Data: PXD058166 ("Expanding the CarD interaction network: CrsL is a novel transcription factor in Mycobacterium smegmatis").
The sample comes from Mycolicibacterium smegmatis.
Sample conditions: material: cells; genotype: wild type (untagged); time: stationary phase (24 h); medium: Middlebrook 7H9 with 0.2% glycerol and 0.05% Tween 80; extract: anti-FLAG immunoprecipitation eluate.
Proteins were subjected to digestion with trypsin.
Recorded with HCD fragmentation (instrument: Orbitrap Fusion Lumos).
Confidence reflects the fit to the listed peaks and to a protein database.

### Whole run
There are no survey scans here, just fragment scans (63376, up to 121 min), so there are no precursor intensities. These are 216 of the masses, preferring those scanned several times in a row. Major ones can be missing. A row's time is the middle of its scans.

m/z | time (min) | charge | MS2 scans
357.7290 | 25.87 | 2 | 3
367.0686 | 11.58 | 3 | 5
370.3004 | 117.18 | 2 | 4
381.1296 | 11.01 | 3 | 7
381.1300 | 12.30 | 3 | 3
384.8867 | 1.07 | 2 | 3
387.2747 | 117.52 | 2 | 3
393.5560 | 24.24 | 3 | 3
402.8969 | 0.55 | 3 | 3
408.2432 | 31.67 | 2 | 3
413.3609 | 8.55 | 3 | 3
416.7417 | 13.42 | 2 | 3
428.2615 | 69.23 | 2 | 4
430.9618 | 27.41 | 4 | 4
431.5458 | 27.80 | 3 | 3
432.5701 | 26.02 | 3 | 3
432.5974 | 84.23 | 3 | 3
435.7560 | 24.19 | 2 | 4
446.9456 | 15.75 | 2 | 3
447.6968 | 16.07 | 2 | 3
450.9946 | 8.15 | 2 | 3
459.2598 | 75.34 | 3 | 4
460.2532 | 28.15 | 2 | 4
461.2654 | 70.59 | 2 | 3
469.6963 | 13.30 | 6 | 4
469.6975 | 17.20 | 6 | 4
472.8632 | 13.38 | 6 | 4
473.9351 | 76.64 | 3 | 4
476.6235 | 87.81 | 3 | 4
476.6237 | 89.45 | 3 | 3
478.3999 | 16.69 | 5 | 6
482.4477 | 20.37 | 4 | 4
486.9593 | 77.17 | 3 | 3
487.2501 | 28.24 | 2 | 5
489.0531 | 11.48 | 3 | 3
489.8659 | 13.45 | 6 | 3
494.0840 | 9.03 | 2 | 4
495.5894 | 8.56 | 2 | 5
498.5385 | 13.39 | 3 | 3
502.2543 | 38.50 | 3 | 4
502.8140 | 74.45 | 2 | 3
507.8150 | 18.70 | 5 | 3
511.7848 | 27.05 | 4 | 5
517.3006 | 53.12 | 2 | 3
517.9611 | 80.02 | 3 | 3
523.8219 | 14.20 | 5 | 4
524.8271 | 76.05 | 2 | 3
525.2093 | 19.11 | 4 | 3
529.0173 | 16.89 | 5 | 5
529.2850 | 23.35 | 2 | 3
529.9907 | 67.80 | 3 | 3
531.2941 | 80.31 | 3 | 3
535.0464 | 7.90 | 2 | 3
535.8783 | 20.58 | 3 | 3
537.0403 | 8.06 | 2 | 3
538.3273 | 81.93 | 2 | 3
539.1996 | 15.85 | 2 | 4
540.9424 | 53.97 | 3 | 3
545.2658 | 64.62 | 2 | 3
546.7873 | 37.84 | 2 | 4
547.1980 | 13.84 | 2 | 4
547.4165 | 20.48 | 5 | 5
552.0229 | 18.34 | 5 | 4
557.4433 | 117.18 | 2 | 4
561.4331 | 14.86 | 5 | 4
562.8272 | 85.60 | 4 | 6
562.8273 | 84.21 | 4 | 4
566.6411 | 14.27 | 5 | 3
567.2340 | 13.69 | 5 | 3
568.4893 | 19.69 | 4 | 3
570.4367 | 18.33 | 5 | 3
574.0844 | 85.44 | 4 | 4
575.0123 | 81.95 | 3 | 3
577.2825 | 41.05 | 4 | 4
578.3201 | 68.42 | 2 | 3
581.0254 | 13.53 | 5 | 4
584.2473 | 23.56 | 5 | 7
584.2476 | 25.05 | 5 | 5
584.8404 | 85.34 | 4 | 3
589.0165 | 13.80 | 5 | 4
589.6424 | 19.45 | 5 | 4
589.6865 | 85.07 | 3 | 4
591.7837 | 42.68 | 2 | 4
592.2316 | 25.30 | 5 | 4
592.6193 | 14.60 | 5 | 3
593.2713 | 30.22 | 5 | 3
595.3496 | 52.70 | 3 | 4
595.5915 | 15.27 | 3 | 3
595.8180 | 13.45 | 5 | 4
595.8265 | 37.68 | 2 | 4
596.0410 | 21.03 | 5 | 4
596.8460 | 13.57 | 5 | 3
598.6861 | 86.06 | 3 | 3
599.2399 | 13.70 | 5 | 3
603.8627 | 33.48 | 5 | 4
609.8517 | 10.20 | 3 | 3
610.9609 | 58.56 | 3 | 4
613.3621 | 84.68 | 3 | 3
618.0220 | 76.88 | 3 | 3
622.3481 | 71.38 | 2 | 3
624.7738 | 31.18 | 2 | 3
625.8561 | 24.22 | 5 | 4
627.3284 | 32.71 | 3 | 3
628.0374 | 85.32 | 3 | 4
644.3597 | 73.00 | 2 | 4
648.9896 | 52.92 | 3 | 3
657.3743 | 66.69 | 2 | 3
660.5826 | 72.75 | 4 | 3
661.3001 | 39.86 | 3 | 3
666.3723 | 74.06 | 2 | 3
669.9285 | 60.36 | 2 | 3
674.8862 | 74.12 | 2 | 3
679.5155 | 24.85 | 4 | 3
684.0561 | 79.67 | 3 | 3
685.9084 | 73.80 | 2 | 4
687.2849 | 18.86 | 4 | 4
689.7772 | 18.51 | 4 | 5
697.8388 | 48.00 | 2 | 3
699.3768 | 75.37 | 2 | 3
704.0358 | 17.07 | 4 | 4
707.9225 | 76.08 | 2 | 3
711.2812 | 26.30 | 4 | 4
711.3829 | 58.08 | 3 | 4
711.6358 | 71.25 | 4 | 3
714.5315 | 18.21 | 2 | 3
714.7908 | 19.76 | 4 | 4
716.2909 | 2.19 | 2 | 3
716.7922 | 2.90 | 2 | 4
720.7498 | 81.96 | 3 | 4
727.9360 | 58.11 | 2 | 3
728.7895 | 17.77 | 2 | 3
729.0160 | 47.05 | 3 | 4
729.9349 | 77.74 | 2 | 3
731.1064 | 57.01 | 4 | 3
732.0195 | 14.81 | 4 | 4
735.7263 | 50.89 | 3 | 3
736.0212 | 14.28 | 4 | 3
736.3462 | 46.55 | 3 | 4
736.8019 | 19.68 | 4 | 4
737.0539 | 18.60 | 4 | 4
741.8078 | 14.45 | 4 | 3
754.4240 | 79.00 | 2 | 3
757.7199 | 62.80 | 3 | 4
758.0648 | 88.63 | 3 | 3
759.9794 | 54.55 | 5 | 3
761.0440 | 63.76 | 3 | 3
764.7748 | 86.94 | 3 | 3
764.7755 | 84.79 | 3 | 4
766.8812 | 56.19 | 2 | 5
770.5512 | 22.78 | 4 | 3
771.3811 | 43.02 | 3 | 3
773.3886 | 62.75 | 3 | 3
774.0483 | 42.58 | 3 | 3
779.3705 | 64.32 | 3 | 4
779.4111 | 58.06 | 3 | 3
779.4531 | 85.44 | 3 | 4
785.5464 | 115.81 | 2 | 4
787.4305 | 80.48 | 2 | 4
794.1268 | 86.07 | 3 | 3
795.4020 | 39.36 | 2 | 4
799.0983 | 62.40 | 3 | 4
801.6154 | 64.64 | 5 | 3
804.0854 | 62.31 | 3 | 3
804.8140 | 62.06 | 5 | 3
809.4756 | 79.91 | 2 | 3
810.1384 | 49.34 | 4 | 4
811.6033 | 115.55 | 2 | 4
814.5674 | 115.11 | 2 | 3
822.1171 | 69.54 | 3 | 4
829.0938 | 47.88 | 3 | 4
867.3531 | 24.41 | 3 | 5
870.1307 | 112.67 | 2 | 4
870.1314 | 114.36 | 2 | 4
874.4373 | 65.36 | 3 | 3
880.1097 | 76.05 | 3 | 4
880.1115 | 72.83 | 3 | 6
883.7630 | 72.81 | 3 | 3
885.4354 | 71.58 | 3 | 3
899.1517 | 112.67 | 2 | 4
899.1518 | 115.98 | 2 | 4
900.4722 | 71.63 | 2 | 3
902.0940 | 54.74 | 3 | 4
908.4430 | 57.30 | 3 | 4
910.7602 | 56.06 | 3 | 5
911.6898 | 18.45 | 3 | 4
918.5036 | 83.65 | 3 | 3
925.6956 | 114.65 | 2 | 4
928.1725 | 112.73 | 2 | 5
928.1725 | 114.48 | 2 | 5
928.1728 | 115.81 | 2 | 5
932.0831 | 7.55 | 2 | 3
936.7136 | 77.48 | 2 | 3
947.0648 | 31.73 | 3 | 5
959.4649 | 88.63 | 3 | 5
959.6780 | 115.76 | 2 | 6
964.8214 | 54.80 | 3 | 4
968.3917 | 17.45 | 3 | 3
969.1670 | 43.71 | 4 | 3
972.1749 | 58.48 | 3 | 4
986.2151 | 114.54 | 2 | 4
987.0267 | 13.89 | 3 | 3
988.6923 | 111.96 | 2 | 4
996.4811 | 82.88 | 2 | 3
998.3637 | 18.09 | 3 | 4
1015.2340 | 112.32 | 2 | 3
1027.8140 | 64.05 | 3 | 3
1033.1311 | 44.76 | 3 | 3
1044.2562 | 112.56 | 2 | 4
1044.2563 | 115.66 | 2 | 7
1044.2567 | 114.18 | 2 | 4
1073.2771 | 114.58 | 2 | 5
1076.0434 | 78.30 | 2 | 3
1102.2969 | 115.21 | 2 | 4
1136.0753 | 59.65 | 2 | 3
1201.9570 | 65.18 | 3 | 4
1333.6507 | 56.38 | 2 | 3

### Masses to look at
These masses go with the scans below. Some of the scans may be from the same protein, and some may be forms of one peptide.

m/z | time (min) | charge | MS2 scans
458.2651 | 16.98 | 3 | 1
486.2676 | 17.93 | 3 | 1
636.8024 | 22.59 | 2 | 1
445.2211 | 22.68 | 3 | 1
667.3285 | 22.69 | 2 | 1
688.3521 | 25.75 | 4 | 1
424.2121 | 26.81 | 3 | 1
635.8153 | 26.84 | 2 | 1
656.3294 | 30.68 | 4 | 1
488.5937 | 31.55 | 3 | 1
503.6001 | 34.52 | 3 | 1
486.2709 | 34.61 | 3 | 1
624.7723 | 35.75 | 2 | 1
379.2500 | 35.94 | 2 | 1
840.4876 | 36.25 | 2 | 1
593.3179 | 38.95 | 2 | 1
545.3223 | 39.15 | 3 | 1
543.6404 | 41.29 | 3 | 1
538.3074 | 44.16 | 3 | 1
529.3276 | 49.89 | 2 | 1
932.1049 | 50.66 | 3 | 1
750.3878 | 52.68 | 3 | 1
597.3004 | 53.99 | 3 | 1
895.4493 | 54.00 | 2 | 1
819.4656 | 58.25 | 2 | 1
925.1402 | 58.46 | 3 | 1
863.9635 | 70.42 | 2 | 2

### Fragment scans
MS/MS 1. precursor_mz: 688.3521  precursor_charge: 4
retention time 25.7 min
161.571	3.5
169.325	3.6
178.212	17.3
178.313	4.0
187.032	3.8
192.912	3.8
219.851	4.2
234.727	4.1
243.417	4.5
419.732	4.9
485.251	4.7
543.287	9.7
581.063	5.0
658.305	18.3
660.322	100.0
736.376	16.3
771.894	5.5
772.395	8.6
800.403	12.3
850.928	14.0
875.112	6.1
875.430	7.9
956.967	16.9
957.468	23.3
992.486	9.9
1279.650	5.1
Call: KTVAVHMAPDTGAVTGEPEVVRDNTR [0.90]
What each peak is:
161.571	3.5 n/a
169.325	3.6 n/a
178.212	17.3 n/a
178.313	4.0 n/a
187.032	3.8 n/a
192.912	3.8 n/a
219.851	4.2 n/a
234.727	4.1 n/a
243.417	4.5 n/a
419.732	4.9 b8^2
485.251	4.7 n/a
543.287	9.7 y9^2
581.063	5.0 n/a
658.305	18.3 n/a
660.322	100.0 n/a
736.376	16.3 y13^2
771.894	5.5 y14^2
772.395	8.6 y14^2+i
800.403	12.3 y15^2
850.928	14.0 y16^2
875.112	6.1 n/a
875.430	7.9 n/a
956.967	16.9 y18^2
957.468	23.3 y18^2+i
992.486	9.9 y19^2
1279.650	5.1 b13

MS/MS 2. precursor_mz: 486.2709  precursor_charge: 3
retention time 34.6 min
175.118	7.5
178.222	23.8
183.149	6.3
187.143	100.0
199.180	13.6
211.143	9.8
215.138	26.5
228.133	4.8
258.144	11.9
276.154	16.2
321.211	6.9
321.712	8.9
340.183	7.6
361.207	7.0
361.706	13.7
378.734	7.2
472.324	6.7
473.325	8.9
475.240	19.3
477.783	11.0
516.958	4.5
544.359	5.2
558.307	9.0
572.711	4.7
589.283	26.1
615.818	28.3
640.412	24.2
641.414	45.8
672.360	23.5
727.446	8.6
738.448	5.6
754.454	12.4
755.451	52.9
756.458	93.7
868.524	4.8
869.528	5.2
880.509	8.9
Call: LIDRVSAINWNR [0.99]
What each peak is:
175.118	7.5 y1
178.222	23.8 n/a
183.149	6.3 n/a
187.143	100.0 n/a
199.180	13.6 a2
211.143	9.8 n/a
215.138	26.5 n/a
228.133	4.8 n/a
258.144	11.9 VSA internal
276.154	16.2 n/a
321.211	6.9 n/a
321.712	8.9 n/a
340.183	7.6 n/a
361.207	7.0 n/a
361.706	13.7 n/a
378.734	7.2 n/a
472.324	6.7 n/a
473.325	8.9 n/a
475.240	19.3 y3
477.783	11.0 n/a
516.958	4.5 n/a
544.359	5.2 n/a
558.307	9.0 y9^2
572.711	4.7 n/a
589.283	26.1 y4
615.818	28.3 y10^2
640.412	24.2 n/a
641.414	45.8 n/a
672.360	23.5 y11^2
727.446	8.6 n/a
738.448	5.6 n/a
754.454	12.4 n/a
755.451	52.9 n/a
756.458	93.7 n/a
868.524	4.8 b8
869.528	5.2 b8+i
880.509	8.9 n/a

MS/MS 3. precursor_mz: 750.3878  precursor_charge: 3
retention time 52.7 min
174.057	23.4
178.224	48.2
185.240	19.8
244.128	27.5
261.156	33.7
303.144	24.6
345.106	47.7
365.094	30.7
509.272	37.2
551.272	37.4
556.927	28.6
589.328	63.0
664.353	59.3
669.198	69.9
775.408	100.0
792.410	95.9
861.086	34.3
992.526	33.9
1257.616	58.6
Call: GHVWALQLSPDGNVWGATVNK [0.90]
What each peak is:
174.057	23.4 n/a
178.224	48.2 n/a
185.240	19.8 n/a
244.128	27.5 y2-17
261.156	33.7 y2
303.144	24.6 n/a
345.106	47.7 n/a
365.094	30.7 n/a
509.272	37.2 n/a
551.272	37.4 b5
556.927	28.6 n/a
589.328	63.0 y6
664.353	59.3 b6
669.198	69.9 n/a
775.408	100.0 y7
792.410	95.9 b7
861.086	34.3 n/a
992.526	33.9 b9
1257.616	58.6 y12

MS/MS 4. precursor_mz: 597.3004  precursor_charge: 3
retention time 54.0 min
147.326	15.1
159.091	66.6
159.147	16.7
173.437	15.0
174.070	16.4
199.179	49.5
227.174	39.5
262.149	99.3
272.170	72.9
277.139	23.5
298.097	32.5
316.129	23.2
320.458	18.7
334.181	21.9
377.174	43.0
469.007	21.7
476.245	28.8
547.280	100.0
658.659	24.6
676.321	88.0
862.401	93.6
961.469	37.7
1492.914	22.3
Call: LIATGGMGQVWEAVDSR [0.99]
What each peak is:
147.326	15.1 n/a
159.091	66.6 imm. W
159.147	16.7 n/a
173.437	15.0 n/a
174.070	16.4 n/a
199.179	49.5 a2
227.174	39.5 b2
262.149	99.3 y2
272.170	72.9 n/a
277.139	23.5 n/a
298.097	32.5 n/a
316.129	23.2 WE internal
320.458	18.7 n/a
334.181	21.9 n/a
377.174	43.0 y3
469.007	21.7 n/a
476.245	28.8 y4
547.280	100.0 y5
658.659	24.6 n/a
676.321	88.0 y6
862.401	93.6 y7
961.469	37.7 y8
1492.914	22.3 n/a

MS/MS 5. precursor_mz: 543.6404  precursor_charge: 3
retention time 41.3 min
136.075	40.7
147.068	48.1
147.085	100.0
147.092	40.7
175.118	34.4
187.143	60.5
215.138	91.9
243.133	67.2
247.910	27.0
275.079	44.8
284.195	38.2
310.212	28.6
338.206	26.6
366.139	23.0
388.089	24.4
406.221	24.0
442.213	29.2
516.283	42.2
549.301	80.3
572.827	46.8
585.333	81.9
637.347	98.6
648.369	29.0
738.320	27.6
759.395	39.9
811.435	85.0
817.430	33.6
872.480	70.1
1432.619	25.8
Call: ELIEITLVKNPGM(+15.99)R [0.90]
What each peak is:
136.075	40.7 n/a
147.068	48.1 n/a
147.085	100.0 n/a
147.092	40.7 n/a
175.118	34.4 y1
187.143	60.5 n/a
215.138	91.9 a2
243.133	67.2 b2
247.910	27.0 n/a
275.079	44.8 n/a
284.195	38.2 n/a
310.212	28.6 n/a
338.206	26.6 b3-18
366.139	23.0 n/a
388.089	24.4 n/a
406.221	24.0 n/a
442.213	29.2 n/a
516.283	42.2 y9^2
549.301	80.3 n/a
572.827	46.8 y10^2
585.333	81.9 n/a
637.347	98.6 y11^2
648.369	29.0 n/a
738.320	27.6 n/a
759.395	39.9 n/a
811.435	85.0 n/a
817.430	33.6 y7
872.480	70.1 n/a
1432.619	25.8 n/a

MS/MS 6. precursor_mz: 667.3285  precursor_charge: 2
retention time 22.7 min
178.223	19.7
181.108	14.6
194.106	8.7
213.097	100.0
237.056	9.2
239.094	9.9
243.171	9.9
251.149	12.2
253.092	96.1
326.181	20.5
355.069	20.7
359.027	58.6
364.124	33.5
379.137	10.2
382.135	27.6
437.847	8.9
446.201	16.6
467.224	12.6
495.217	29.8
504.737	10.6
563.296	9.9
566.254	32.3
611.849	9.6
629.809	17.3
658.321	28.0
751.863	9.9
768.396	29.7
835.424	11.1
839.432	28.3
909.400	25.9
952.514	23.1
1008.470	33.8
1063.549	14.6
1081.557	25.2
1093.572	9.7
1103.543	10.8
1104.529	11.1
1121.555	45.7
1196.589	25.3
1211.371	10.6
Call: HDELAGGTQVLHG [0.99]
What each peak is:
178.223	19.7 n/a
181.108	14.6 n/a
194.106	8.7 n/a
213.097	100.0 y2
237.056	9.2 n/a
239.094	9.9 n/a
243.171	9.9 n/a
251.149	12.2 LH internal
253.092	96.1 b2
326.181	20.5 y3
355.069	20.7 n/a
359.027	58.6 n/a
364.124	33.5 b3-18
379.137	10.2 n/a
382.135	27.6 b3
437.847	8.9 n/a
446.201	16.6 b9-18^2
467.224	12.6 a4
495.217	29.8 b4
504.737	10.6 b10^2
563.296	9.9 n/a
566.254	32.3 b5
611.849	9.6 n/a
629.809	17.3 b12^2
658.321	28.0 precursor-18^2
751.863	9.9 n/a
768.396	29.7 y8
835.424	11.1 n/a
839.432	28.3 y9
909.400	25.9 b9
952.514	23.1 y10
1008.470	33.8 b10
1063.549	14.6 y11-18
1081.557	25.2 y11
1093.572	9.7 n/a
1103.543	10.8 b11-18
1104.529	11.1 b11-17
1121.555	45.7 b11
1196.589	25.3 y12
1211.371	10.6 n/a

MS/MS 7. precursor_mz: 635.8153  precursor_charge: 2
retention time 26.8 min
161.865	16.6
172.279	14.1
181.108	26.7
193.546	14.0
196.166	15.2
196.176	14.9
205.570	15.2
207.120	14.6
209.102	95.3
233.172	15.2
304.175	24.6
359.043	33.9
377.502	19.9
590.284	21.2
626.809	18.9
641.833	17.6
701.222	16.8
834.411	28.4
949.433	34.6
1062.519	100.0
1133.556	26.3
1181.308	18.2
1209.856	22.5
Call: HALDMLEQTGR [0.99]
What each peak is:
161.865	16.6 n/a
172.279	14.1 n/a
181.108	26.7 a2
193.546	14.0 n/a
196.166	15.2 n/a
196.176	14.9 n/a
205.570	15.2 n/a
207.120	14.6 n/a
209.102	95.3 b2
233.172	15.2 n/a
304.175	24.6 b3-18
359.043	33.9 n/a
377.502	19.9 n/a
590.284	21.2 y5
626.809	18.9 precursor-18^2
641.833	17.6 n/a
701.222	16.8 n/a
834.411	28.4 y7
949.433	34.6 y8
1062.519	100.0 y9
1133.556	26.3 y10
1181.308	18.2 n/a
1209.856	22.5 n/a

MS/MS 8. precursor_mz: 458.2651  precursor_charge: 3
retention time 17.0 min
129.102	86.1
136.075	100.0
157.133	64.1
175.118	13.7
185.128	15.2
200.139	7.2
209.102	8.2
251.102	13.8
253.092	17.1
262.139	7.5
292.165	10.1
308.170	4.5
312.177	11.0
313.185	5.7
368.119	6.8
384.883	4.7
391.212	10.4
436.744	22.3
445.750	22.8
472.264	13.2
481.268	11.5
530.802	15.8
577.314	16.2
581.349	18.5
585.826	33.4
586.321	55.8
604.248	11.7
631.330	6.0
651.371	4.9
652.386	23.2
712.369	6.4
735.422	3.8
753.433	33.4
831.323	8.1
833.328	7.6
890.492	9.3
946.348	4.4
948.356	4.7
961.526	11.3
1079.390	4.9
Call: ALQVAHTAGLVHR [0.99]
What each peak is:
129.102	86.1 n/a
136.075	100.0 n/a
157.133	64.1 a2
175.118	13.7 y1
185.128	15.2 b2
200.139	7.2 n/a
209.102	8.2 AH internal
251.102	13.8 n/a
253.092	17.1 n/a
262.139	7.5 n/a
292.165	10.1 n/a
308.170	4.5 VAH internal
312.177	11.0 y2
313.185	5.7 b3
368.119	6.8 n/a
384.883	4.7 n/a
391.212	10.4 n/a
436.744	22.3 y8-18^2
445.750	22.8 y8^2
472.264	13.2 y9-18^2
481.268	11.5 y9^2
530.802	15.8 y10^2
577.314	16.2 n/a
581.349	18.5 y5
585.826	33.4 y11-18^2
586.321	55.8 y11-17^2
604.248	11.7 n/a
631.330	6.0 n/a
651.371	4.9 y12^2
652.386	23.2 y6
712.369	6.4 n/a
735.422	3.8 y7-18
753.433	33.4 y7
831.323	8.1 n/a
833.328	7.6 n/a
890.492	9.3 y8
946.348	4.4 n/a
948.356	4.7 n/a
961.526	11.3 y9
1079.390	4.9 n/a

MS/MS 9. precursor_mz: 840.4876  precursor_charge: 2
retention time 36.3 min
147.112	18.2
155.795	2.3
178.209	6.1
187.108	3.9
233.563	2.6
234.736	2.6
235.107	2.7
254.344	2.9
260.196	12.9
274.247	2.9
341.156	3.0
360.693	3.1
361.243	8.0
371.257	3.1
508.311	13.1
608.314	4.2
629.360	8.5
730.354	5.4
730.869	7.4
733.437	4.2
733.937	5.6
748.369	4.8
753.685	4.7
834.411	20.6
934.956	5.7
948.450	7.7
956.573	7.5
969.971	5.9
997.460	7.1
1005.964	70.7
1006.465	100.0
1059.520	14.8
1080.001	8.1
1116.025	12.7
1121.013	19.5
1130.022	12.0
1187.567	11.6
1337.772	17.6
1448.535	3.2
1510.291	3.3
Call: DVKPGNILITPTGQVK [0.90]
What each peak is:
147.112	18.2 y1
155.795	2.3 n/a
178.209	6.1 n/a
187.108	3.9 a2
233.563	2.6 n/a
234.736	2.6 n/a
235.107	2.7 n/a
254.344	2.9 n/a
260.196	12.9 n/a
274.247	2.9 n/a
341.156	3.0 n/a
360.693	3.1 n/a
361.243	8.0 n/a
371.257	3.1 n/a
508.311	13.1 n/a
608.314	4.2 n/a
629.360	8.5 y6
730.354	5.4 n/a
730.869	7.4 n/a
733.437	4.2 y14^2
733.937	5.6 y14^2+i
748.369	4.8 n/a
753.685	4.7 n/a
834.411	20.6 n/a
934.956	5.7 n/a
948.450	7.7 n/a
956.573	7.5 y9
969.971	5.9 n/a
997.460	7.1 n/a
1005.964	70.7 n/a
1006.465	100.0 n/a
1059.520	14.8 n/a
1080.001	8.1 n/a
1116.025	12.7 n/a
1121.013	19.5 n/a
1130.022	12.0 n/a
1187.567	11.6 n/a
1337.772	17.6 y13
1448.535	3.2 n/a
1510.291	3.3 n/a

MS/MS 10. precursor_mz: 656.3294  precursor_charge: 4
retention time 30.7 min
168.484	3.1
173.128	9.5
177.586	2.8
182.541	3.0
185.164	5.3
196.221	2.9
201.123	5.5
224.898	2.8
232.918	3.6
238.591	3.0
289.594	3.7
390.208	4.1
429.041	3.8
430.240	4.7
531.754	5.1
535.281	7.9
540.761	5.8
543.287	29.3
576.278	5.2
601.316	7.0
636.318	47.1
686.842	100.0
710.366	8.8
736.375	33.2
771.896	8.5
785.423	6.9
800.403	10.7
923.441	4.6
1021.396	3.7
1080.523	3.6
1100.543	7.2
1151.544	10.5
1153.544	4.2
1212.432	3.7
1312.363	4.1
Relative to scan 1, this peptide measures about 128.09 Da lighter. Recurring here: that scan's y9^2, y13^2, y14^2 and y15^2. Moved by the same mass: scan 1's b13 to 1151.544 (b12 here).
Call: TVAVHMAPDTGAVTGEPEVVRDNTR [0.90]
What each peak is:
168.484	3.1 n/a
173.128	9.5 a2
177.586	2.8 n/a
182.541	3.0 n/a
185.164	5.3 n/a
196.221	2.9 n/a
201.123	5.5 b2
224.898	2.8 n/a
232.918	3.6 n/a
238.591	3.0 n/a
289.594	3.7 n/a
390.208	4.1 y3
429.041	3.8 n/a
430.240	4.7 y7^2
531.754	5.1 b11-18^2
535.281	7.9 n/a
540.761	5.8 b11^2
543.287	29.3 y9^2
576.278	5.2 b12^2
601.316	7.0 n/a
636.318	47.1 y11^2
686.842	100.0 y12^2
710.366	8.8 b7
736.375	33.2 y13^2
771.896	8.5 y14^2
785.423	6.9 n/a
800.403	10.7 y15^2
923.441	4.6 n/a
1021.396	3.7 n/a
1080.523	3.6 n/a
1100.543	7.2 n/a
1151.544	10.5 b12
1153.544	4.2 n/a
1212.432	3.7 n/a
1312.363	4.1 n/a

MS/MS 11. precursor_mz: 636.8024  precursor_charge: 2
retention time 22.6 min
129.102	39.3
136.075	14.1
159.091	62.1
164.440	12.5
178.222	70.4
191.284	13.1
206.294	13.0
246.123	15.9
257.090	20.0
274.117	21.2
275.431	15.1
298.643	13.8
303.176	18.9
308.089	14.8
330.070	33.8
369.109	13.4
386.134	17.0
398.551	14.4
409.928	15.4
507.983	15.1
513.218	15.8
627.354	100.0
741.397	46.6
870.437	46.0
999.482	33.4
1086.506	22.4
Call: WSEENPNLQR [0.99]
What each peak is:
129.102	39.3 n/a
136.075	14.1 n/a
159.091	62.1 imm. W
164.440	12.5 n/a
178.222	70.4 n/a
191.284	13.1 n/a
206.294	13.0 n/a
246.123	15.9 a2
257.090	20.0 n/a
274.117	21.2 b2
275.431	15.1 n/a
298.643	13.8 n/a
303.176	18.9 y2
308.089	14.8 n/a
330.070	33.8 n/a
369.109	13.4 n/a
386.134	17.0 n/a
398.551	14.4 n/a
409.928	15.4 n/a
507.983	15.1 n/a
513.218	15.8 n/a
627.354	100.0 y5
741.397	46.6 y6
870.437	46.0 y7
999.482	33.4 y8
1086.506	22.4 y9

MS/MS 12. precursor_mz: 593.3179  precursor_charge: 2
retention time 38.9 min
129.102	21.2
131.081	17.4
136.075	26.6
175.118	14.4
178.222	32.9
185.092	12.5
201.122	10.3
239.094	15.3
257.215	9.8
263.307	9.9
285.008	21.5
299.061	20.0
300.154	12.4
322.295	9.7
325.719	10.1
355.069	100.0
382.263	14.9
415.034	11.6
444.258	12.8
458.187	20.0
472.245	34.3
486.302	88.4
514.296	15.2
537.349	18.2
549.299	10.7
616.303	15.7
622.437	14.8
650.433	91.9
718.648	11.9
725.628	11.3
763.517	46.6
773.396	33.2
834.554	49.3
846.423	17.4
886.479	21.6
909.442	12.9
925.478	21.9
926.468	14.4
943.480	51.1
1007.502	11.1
Call: EAVLGAMPIER [0.90]
What each peak is:
129.102	21.2 n/a
131.081	17.4 n/a
136.075	26.6 n/a
175.118	14.4 y1
178.222	32.9 n/a
185.092	12.5 n/a
201.122	10.3 n/a
239.094	15.3 n/a
257.215	9.8 n/a
263.307	9.9 n/a
285.008	21.5 n/a
299.061	20.0 n/a
300.154	12.4 b3
322.295	9.7 n/a
325.719	10.1 n/a
355.069	100.0 n/a
382.263	14.9 n/a
415.034	11.6 n/a
444.258	12.8 n/a
458.187	20.0 n/a
472.245	34.3 n/a
486.302	88.4 n/a
514.296	15.2 y4
537.349	18.2 n/a
549.299	10.7 n/a
616.303	15.7 n/a
622.437	14.8 n/a
650.433	91.9 n/a
718.648	11.9 n/a
725.628	11.3 n/a
763.517	46.6 n/a
773.396	33.2 y7
834.554	49.3 n/a
846.423	17.4 n/a
886.479	21.6 y8
909.442	12.9 n/a
925.478	21.9 n/a
926.468	14.4 n/a
943.480	51.1 n/a
1007.502	11.1 n/a

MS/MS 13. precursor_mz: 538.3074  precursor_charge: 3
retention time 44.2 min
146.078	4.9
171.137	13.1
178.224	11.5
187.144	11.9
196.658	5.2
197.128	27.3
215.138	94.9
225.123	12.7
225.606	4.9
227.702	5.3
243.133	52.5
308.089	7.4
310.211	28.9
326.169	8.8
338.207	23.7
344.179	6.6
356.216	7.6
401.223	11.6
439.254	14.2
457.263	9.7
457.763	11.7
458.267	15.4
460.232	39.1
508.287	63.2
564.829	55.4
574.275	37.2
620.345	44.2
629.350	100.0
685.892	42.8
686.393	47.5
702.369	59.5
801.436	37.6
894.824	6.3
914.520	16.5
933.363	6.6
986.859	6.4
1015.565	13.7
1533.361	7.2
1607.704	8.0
Relative to scan 5, the neutral mass is about 16.00 Da lighter. Recurring here: that scan's b2. Moved by the same mass, divided by the ion's charge: that scan's y7 to 801.436, y9^2 to 508.287, y10^2 to 564.829, y11^2 to 629.350.
Call: ELIEITLVKNPGMR [0.99]
What each peak is:
146.078	4.9 n/a
171.137	13.1 n/a
178.224	11.5 n/a
187.144	11.9 n/a
196.658	5.2 n/a
197.128	27.3 n/a
215.138	94.9 a2
225.123	12.7 b2-18
225.606	4.9 n/a
227.702	5.3 n/a
243.133	52.5 b2
308.089	7.4 n/a
310.211	28.9 n/a
326.169	8.8 EIT-18 internal
338.207	23.7 b3-18
344.179	6.6 EIT internal
356.216	7.6 b3
401.223	11.6 y7^2
439.254	14.2 n/a
457.263	9.7 IEIT internal
457.763	11.7 y8^2
458.267	15.4 n/a
460.232	39.1 y4
508.287	63.2 y9^2
564.829	55.4 y10^2
574.275	37.2 y5
620.345	44.2 y11-18^2
629.350	100.0 y11^2
685.892	42.8 y12^2
686.393	47.5 y12^2+i
702.369	59.5 y6
801.436	37.6 y7
894.824	6.3 n/a
914.520	16.5 y8
933.363	6.6 n/a
986.859	6.4 n/a
1015.565	13.7 y9
1533.361	7.2 n/a
1607.704	8.0 n/a

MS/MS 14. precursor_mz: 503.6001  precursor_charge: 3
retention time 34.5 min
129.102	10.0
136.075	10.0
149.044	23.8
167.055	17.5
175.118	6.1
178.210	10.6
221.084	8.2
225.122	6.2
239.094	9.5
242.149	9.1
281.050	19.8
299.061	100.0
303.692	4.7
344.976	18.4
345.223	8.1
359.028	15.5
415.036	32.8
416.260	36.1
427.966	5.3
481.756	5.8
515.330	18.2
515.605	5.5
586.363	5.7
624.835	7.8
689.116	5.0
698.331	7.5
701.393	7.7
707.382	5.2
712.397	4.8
Call: YKSGGPFADAVAAVR [0.90]
What each peak is:
129.102	10.0 n/a
136.075	10.0 imm. Y
149.044	23.8 n/a
167.055	17.5 n/a
175.118	6.1 y1
178.210	10.6 n/a
221.084	8.2 n/a
225.122	6.2 n/a
239.094	9.5 n/a
242.149	9.1 AVA internal
281.050	19.8 n/a
299.061	100.0 n/a
303.692	4.7 n/a
344.976	18.4 n/a
345.223	8.1 y3
359.028	15.5 n/a
415.036	32.8 n/a
416.260	36.1 y4
427.966	5.3 n/a
481.756	5.8 n/a
515.330	18.2 y5
515.605	5.5 n/a
586.363	5.7 y6
624.835	7.8 n/a
689.116	5.0 n/a
698.331	7.5 n/a
701.393	7.7 y7
707.382	5.2 n/a
712.397	4.8 n/a

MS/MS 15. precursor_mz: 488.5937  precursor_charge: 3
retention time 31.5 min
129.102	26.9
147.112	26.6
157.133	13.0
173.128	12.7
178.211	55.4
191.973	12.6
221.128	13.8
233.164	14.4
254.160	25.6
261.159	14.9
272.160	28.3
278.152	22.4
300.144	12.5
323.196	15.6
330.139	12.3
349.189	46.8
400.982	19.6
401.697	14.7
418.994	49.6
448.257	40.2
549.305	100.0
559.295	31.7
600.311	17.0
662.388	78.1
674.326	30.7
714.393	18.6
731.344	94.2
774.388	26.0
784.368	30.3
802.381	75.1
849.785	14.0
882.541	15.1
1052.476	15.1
Call: RPFTGDGALTVAMK [0.99]
What each peak is:
129.102	26.9 y1-18
147.112	26.6 y1
157.133	13.0 n/a
173.128	12.7 n/a
178.211	55.4 n/a
191.973	12.6 n/a
221.128	13.8 n/a
233.164	14.4 n/a
254.160	25.6 b2
261.159	14.9 n/a
272.160	28.3 TVA internal
278.152	22.4 y2
300.144	12.5 n/a
323.196	15.6 n/a
330.139	12.3 n/a
349.189	46.8 y3
400.982	19.6 n/a
401.697	14.7 b8^2
418.994	49.6 n/a
448.257	40.2 y4
549.305	100.0 y5
559.295	31.7 b5
600.311	17.0 n/a
662.388	78.1 y6
674.326	30.7 b6
714.393	18.6 n/a
731.344	94.2 b7
774.388	26.0 a8
784.368	30.3 b8-18
802.381	75.1 b8
849.785	14.0 n/a
882.541	15.1 n/a
1052.476	15.1 n/a

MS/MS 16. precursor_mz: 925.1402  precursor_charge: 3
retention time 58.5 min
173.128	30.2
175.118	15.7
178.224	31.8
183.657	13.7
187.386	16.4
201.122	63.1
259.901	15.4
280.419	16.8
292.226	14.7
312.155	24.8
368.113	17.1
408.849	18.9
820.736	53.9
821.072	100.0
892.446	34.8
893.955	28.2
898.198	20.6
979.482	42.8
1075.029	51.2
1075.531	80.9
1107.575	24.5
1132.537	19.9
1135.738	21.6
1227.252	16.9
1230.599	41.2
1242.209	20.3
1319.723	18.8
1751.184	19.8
Call: TVIPVDPSGDGGLMDIVKSPTYIQDR [0.90]
What each peak is:
173.128	30.2 a2
175.118	15.7 y1
178.224	31.8 n/a
183.657	13.7 n/a
187.386	16.4 n/a
201.122	63.1 b2
259.901	15.4 n/a
280.419	16.8 n/a
292.226	14.7 n/a
312.155	24.8 PVD internal
368.113	17.1 n/a
408.849	18.9 n/a
820.736	53.9 y23^3
821.072	100.0 y23^3+i
892.446	34.8 y7
893.955	28.2 n/a
898.198	20.6 n/a
979.482	42.8 y8
1075.029	51.2 y20^2
1075.531	80.9 y20^2+i
1107.575	24.5 y9
1132.537	19.9 y21^2
1135.738	21.6 n/a
1227.252	16.9 n/a
1230.599	41.2 y23^2
1242.209	20.3 n/a
1319.723	18.8 y11
1751.184	19.8 n/a

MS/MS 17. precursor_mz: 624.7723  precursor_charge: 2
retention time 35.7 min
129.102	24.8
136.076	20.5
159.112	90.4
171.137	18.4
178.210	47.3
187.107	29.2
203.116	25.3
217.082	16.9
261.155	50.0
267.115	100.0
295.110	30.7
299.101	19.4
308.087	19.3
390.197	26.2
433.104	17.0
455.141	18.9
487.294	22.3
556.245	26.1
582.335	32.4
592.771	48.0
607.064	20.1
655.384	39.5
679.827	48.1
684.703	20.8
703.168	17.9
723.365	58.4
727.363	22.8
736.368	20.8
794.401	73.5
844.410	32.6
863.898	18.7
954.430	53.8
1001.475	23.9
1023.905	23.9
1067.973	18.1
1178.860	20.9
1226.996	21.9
Call: none found

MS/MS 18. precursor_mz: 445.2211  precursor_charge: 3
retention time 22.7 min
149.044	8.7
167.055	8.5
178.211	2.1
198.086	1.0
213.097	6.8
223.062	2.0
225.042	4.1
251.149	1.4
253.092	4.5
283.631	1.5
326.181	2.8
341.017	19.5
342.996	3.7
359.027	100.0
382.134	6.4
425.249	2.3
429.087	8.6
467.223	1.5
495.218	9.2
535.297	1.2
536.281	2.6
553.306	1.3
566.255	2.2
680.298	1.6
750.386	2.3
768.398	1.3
Same neutral mass as scan 6, in a different charge state and at about the same time. The peaks in common include that scan's b2, b3, b4, b5, y2, y3 and y8.
Call: HDELAGGTQVLHG [0.99]
What each peak is:
149.044	8.7 n/a
167.055	8.5 n/a
178.211	2.1 n/a
198.086	1.0 n/a
213.097	6.8 y2
223.062	2.0 n/a
225.042	4.1 n/a
251.149	1.4 n/a
253.092	4.5 b2
283.631	1.5 b5^2
326.181	2.8 y3
341.017	19.5 n/a
342.996	3.7 n/a
359.027	100.0 n/a
382.134	6.4 b3
425.249	2.3 y4
429.087	8.6 n/a
467.223	1.5 a4
495.218	9.2 b4
535.297	1.2 n/a
536.281	2.6 y5-17
553.306	1.3 y5
566.255	2.2 b5
680.298	1.6 b7
750.386	2.3 y8-18
768.398	1.3 y8

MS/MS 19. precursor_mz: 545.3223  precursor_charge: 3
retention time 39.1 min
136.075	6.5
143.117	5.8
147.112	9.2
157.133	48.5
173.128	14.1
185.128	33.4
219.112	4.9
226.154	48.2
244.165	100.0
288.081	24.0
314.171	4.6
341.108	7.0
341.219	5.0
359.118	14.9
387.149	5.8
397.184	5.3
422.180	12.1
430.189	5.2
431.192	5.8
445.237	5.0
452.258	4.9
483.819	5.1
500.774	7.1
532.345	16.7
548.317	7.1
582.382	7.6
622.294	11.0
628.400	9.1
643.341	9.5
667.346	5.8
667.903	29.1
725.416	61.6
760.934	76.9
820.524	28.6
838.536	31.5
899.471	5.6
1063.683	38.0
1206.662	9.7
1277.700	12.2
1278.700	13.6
Call: IADGDVPKPILTGIPK [0.99]
What each peak is:
136.075	6.5 n/a
143.117	5.8 n/a
147.112	9.2 y1
157.133	48.5 a2
173.128	14.1 n/a
185.128	33.4 b2
219.112	4.9 n/a
226.154	48.2 y2-18
244.165	100.0 y2
288.081	24.0 DGD internal
314.171	4.6 n/a
341.108	7.0 n/a
341.219	5.0 n/a
359.118	14.9 ADGD internal
387.149	5.8 DGDV internal
397.184	5.3 n/a
422.180	12.1 n/a
430.189	5.2 n/a
431.192	5.8 n/a
445.237	5.0 n/a
452.258	4.9 n/a
483.819	5.1 y9^2
500.774	7.1 n/a
532.345	16.7 y10^2
548.317	7.1 n/a
582.382	7.6 n/a
622.294	11.0 n/a
628.400	9.1 y6
643.341	9.5 n/a
667.346	5.8 n/a
667.903	29.1 y13^2
725.416	61.6 y14^2
760.934	76.9 y15^2
820.524	28.6 y8-18
838.536	31.5 y8
899.471	5.6 n/a
1063.683	38.0 y10
1206.662	9.7 n/a
1277.700	12.2 b13
1278.700	13.6 b13+i

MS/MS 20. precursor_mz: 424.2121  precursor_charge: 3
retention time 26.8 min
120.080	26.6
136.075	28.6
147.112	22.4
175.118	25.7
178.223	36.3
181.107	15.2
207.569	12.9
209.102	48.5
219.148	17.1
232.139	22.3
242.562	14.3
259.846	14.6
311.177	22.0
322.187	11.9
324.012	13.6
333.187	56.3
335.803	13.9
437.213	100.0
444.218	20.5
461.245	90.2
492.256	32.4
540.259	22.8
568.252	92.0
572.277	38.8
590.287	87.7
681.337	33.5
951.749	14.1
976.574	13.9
Call: HALDMLEQTGR [0.99]
What each peak is:
120.080	26.6 n/a
136.075	28.6 n/a
147.112	22.4 n/a
175.118	25.7 y1
178.223	36.3 n/a
181.107	15.2 a2
207.569	12.9 n/a
209.102	48.5 b2
219.148	17.1 n/a
232.139	22.3 y2
242.562	14.3 n/a
259.846	14.6 n/a
311.177	22.0 n/a
322.187	11.9 b3
324.012	13.6 n/a
333.187	56.3 y3
335.803	13.9 n/a
437.213	100.0 b4
444.218	20.5 y4-17
461.245	90.2 y4
492.256	32.4 n/a
540.259	22.8 a5
568.252	92.0 b5
572.277	38.8 y5-18
590.287	87.7 y5
681.337	33.5 b6
951.749	14.1 n/a
976.574	13.9 n/a

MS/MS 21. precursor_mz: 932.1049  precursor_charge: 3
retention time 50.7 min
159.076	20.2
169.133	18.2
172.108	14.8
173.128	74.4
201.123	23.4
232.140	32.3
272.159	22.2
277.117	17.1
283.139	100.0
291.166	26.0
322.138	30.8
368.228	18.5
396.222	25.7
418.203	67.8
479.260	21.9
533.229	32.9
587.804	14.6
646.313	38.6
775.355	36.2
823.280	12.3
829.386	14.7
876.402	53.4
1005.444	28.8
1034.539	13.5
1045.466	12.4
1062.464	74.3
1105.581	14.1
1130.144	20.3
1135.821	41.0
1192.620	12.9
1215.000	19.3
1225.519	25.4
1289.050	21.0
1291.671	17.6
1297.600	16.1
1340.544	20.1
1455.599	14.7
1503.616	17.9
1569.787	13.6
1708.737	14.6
Call: TVAMLNHPGIASVYDYGETELDGEGR [0.99]
What each peak is:
159.076	20.2 AS internal
169.133	18.2 n/a
172.108	14.8 n/a
173.128	74.4 a2
201.123	23.4 b2
232.140	32.3 y2
272.159	22.2 b3
277.117	17.1 n/a
283.139	100.0 n/a
291.166	26.0 n/a
322.138	30.8 n/a
368.228	18.5 n/a
396.222	25.7 n/a
418.203	67.8 y4
479.260	21.9 n/a
533.229	32.9 y5
587.804	14.6 b12-18^2
646.313	38.6 y6
775.355	36.2 y7
823.280	12.3 n/a
829.386	14.7 n/a
876.402	53.4 y8
1005.444	28.8 y9
1034.539	13.5 b10
1045.466	12.4 n/a
1062.464	74.3 y10
1105.581	14.1 b11
1130.144	20.3 n/a
1135.821	41.0 n/a
1192.620	12.9 b12
1215.000	19.3 n/a
1225.519	25.4 y11
1289.050	21.0 n/a
1291.671	17.6 b13
1297.600	16.1 y24^2
1340.544	20.1 y12
1455.599	14.7 n/a
1503.616	17.9 y13
1569.787	13.6 n/a
1708.737	14.6 n/a

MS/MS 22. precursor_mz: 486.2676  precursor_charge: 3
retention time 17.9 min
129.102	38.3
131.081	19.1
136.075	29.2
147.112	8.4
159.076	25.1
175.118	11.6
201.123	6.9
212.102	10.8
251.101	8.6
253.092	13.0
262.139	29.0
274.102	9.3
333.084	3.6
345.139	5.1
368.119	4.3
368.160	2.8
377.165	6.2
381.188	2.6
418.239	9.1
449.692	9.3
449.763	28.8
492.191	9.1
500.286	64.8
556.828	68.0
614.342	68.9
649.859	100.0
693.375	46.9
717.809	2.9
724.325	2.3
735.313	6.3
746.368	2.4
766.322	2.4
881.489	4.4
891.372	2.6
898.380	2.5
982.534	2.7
Call: ASADLTGRAPVTAAR [0.99]
What each peak is:
129.102	38.3 n/a
131.081	19.1 a2
136.075	29.2 n/a
147.112	8.4 n/a
159.076	25.1 b2
175.118	11.6 y1
201.123	6.9 VT internal
212.102	10.8 b3-18
251.101	8.6 n/a
253.092	13.0 n/a
262.139	29.0 n/a
274.102	9.3 SAD internal
333.084	3.6 n/a
345.139	5.1 b4
368.119	4.3 n/a
368.160	2.8 n/a
377.165	6.2 n/a
381.188	2.6 n/a
418.239	9.1 y4
449.692	9.3 n/a
449.763	28.8 y9^2
492.191	9.1 n/a
500.286	64.8 y10^2
556.828	68.0 y11^2
614.342	68.9 y12^2
649.859	100.0 y13^2
693.375	46.9 y14^2
717.809	2.9 n/a
724.325	2.3 n/a
735.313	6.3 n/a
746.368	2.4 n/a
766.322	2.4 n/a
881.489	4.4 y9-17
891.372	2.6 n/a
898.380	2.5 n/a
982.534	2.7 y10-17

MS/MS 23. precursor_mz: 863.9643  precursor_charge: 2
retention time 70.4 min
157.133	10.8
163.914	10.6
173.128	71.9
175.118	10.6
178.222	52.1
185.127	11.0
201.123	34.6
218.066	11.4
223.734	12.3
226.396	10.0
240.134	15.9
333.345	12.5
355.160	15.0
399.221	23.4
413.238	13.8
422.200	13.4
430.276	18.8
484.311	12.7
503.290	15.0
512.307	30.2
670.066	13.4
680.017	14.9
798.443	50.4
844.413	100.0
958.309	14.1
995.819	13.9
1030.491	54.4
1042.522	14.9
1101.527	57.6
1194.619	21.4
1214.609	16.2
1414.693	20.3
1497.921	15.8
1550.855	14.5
Call: ALLDVLAWPEDSVAAR as its M+1 isotope [0.99]
What each peak is:
157.133	10.8 a2
163.914	10.6 n/a
173.128	71.9 n/a
175.118	10.6 y1
178.222	52.1 n/a
185.127	11.0 b2
201.123	34.6 n/a
218.066	11.4 n/a
223.734	12.3 n/a
226.396	10.0 n/a
240.134	15.9 n/a
333.345	12.5 n/a
355.160	15.0 n/a
399.221	23.4 DVLA internal
413.238	13.8 b4
422.200	13.4 n/a
430.276	18.8 n/a
484.311	12.7 a5
503.290	15.0 y5
512.307	30.2 b5
670.066	13.4 n/a
680.017	14.9 n/a
798.443	50.4 n/a
844.413	100.0 y8
958.309	14.1 n/a
995.819	13.9 n/a
1030.491	54.4 y9
1042.522	14.9 n/a
1101.527	57.6 y10
1194.619	21.4 n/a
1214.609	16.2 y11
1414.693	20.3 n/a
1497.921	15.8 n/a
1550.855	14.5 n/a

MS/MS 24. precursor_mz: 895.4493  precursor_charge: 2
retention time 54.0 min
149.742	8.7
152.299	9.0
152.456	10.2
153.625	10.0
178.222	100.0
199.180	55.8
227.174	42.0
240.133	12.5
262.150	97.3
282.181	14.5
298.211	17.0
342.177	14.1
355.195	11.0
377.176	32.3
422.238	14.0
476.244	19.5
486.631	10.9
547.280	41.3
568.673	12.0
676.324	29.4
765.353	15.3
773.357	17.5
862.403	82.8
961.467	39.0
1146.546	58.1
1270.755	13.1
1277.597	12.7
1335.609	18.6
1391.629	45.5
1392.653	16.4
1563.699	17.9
The same neutral mass as scan 4, at another charge and at about the same time. The peaks in common include scan 4's b2, y2, y3, y4, y5, y6, y7 and y8.
Call: LIATGGMGQVWEAVDSR [0.99]
What each peak is:
149.742	8.7 n/a
152.299	9.0 n/a
152.456	10.2 n/a
153.625	10.0 n/a
178.222	100.0 n/a
199.180	55.8 a2
227.174	42.0 b2
240.133	12.5 n/a
262.150	97.3 y2
282.181	14.5 n/a
298.211	17.0 b3
342.177	14.1 n/a
355.195	11.0 n/a
377.176	32.3 y3
422.238	14.0 n/a
476.244	19.5 y4
486.631	10.9 n/a
547.280	41.3 y5
568.673	12.0 n/a
676.324	29.4 y6
765.353	15.3 n/a
773.357	17.5 y15-18^2
862.403	82.8 y7
961.467	39.0 y8
1146.546	58.1 y10
1270.755	13.1 n/a
1277.597	12.7 y11
1335.609	18.6 n/a
1391.629	45.5 y13
1392.653	16.4 n/a
1563.699	17.9 n/a

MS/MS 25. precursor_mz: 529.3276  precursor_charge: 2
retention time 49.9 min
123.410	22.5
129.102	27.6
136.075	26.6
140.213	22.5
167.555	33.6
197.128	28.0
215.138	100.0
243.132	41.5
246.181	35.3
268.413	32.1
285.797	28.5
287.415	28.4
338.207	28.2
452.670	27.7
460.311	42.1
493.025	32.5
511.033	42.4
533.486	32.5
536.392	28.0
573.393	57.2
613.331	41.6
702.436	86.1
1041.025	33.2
Against scan 13, this peptide measures about 555.26 Da lighter. Recurring here: scan 13's b2. Shifted by that mass: scan 13's y7 to 246.181 (y2 here), y9 to 460.311 (y4 here).
Call: ELIEITLVK [0.95]
What each peak is:
123.410	22.5 n/a
129.102	27.6 y1-18
136.075	26.6 n/a
140.213	22.5 n/a
167.555	33.6 n/a
197.128	28.0 n/a
215.138	100.0 a2
243.132	41.5 b2
246.181	35.3 y2
268.413	32.1 n/a
285.797	28.5 n/a
287.415	28.4 n/a
338.207	28.2 b3-18
452.670	27.7 n/a
460.311	42.1 y4
493.025	32.5 n/a
511.033	42.4 n/a
533.486	32.5 n/a
536.392	28.0 n/a
573.393	57.2 y5
613.331	41.6 n/a
702.436	86.1 y6
1041.025	33.2 n/a

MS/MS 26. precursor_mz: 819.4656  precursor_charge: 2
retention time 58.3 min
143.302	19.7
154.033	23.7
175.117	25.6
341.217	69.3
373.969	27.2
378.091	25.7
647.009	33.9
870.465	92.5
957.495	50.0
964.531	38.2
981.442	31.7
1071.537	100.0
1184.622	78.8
Call: VLQLLNSPDAADILR [0.90]
What each peak is:
143.302	19.7 n/a
154.033	23.7 n/a
175.117	25.6 y1
341.217	69.3 b3
373.969	27.2 n/a
378.091	25.7 n/a
647.009	33.9 n/a
870.465	92.5 y8
957.495	50.0 y9
964.531	38.2 n/a
981.442	31.7 n/a
1071.537	100.0 y10
1184.622	78.8 y11

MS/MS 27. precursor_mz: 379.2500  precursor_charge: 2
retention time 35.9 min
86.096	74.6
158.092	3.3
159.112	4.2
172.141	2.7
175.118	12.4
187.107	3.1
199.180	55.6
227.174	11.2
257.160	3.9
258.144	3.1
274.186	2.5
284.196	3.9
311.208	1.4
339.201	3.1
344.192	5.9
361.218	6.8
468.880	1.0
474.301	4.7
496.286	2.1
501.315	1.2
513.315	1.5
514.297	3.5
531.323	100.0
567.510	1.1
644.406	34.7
Call: ILGLSVR [0.99]
What each peak is:
86.096	74.6 imm. L/I
158.092	3.3 y1-17
159.112	4.2 SV-28 internal
172.141	2.7 n/a
175.118	12.4 y1
187.107	3.1 SV internal
199.180	55.6 a2
227.174	11.2 b2
257.160	3.9 y2-17
258.144	3.1 GLS internal
274.186	2.5 y2
284.196	3.9 b3
311.208	1.4 n/a
339.201	3.1 n/a
344.192	5.9 y3-17
361.218	6.8 y3
468.880	1.0 n/a
474.301	4.7 y4
496.286	2.1 n/a
501.315	1.2 n/a
513.315	1.5 y5-18
514.297	3.5 y5-17
531.323	100.0 y5
567.510	1.1 n/a
644.406	34.7 y6

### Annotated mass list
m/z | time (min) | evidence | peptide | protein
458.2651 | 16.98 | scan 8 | ALQVAHTAGLVHR | pknA
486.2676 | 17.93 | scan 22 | ASADLTGRAPVTAAR | pknA
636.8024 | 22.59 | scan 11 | WSEENPNLQR | nrdF2
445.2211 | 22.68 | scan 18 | HDELAGGTQVLHG | RDD domain containing protein (I7GAU2)
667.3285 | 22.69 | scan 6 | HDELAGGTQVLHG | RDD domain containing protein (I7GAU2)
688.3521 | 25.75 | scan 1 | KTVAVHMAPDTGAVTGEPEVVRDNTR | lppZ
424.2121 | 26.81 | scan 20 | HALDMLEQTGR | pknA
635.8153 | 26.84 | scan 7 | HALDMLEQTGR | pknA
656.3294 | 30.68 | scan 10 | TVAVHMAPDTGAVTGEPEVVRDNTR | lppZ
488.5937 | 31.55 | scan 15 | RPFTGDGALTVAMK | pknA
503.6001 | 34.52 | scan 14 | YKSGGPFADAVAAVR | pknA
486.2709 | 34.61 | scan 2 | LIDRVSAINWNR | nrdF2
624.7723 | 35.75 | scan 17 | no label | -
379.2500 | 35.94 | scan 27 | ILGLSVR | RDD domain containing protein (I7GAU2)
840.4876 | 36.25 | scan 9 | DVKPGNILITPTGQVK | pknA
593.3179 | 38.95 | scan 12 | EAVLGAMPIER | mgtE
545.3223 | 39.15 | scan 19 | IADGDVPKPILTGIPK | lppZ
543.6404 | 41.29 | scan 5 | ELIEITLVKNPGM(+15.99)R | pknA
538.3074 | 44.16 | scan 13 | ELIEITLVKNPGMR | pknA
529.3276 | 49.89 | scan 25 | ELIEITLVK | pknA
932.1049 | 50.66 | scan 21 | TVAMLNHPGIASVYDYGETELDGEGR | pknA
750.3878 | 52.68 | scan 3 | GHVWALQLSPDGNVWGATVNK | lppZ
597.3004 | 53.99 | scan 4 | LIATGGMGQVWEAVDSR | pknA
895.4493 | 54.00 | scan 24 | LIATGGMGQVWEAVDSR | pknA
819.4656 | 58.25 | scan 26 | VLQLLNSPDAADILR | mgtE
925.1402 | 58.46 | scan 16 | TVIPVDPSGDGGLMDIVKSPTYIQDR | lppZ
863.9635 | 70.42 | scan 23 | ALLDVLAWPEDSVAAR as its M+1 isotope | mgtE

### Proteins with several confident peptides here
- Scans 1, 3, 10, 16 and 19: 5 peptides of Lipoprotein lppZ (lppZ, I7G807). These scans cover residues 112-137, 154-169 and 297-343 of its 373 residues.
- Scans 2 and 11: 2 peptides of Ribonucleoside-diphosphate reductase subunit beta (nrdF2, I7FIW0). These scans cover residues 7-18 and 129-138 of its 324 residues.
- Scans 4, 5, 7, 8, 9, 13, 14, 15, 20, 21, 22, 24 and 25: 10 peptides of non-specific serine/threonine protein kinase (pknA, I7F4E4). These scans cover residues 18-34, 64-89, 117-156, 215-228, 247-275 and 305-319 of its 419 residues.
- Scans 6, 18 and 27: 2 peptides of RDD domain containing protein (MSMEI_3171, I7GAU2). These scans cover residues 90-96 and 149-161 of its 161 residues.
- Scans 12, 23 and 26: 3 peptides of Magnesium transporter MgtE (mgtE, A0R5Q0). These scans cover residues 86-100, 108-118 and 121-136 of its 456 residues.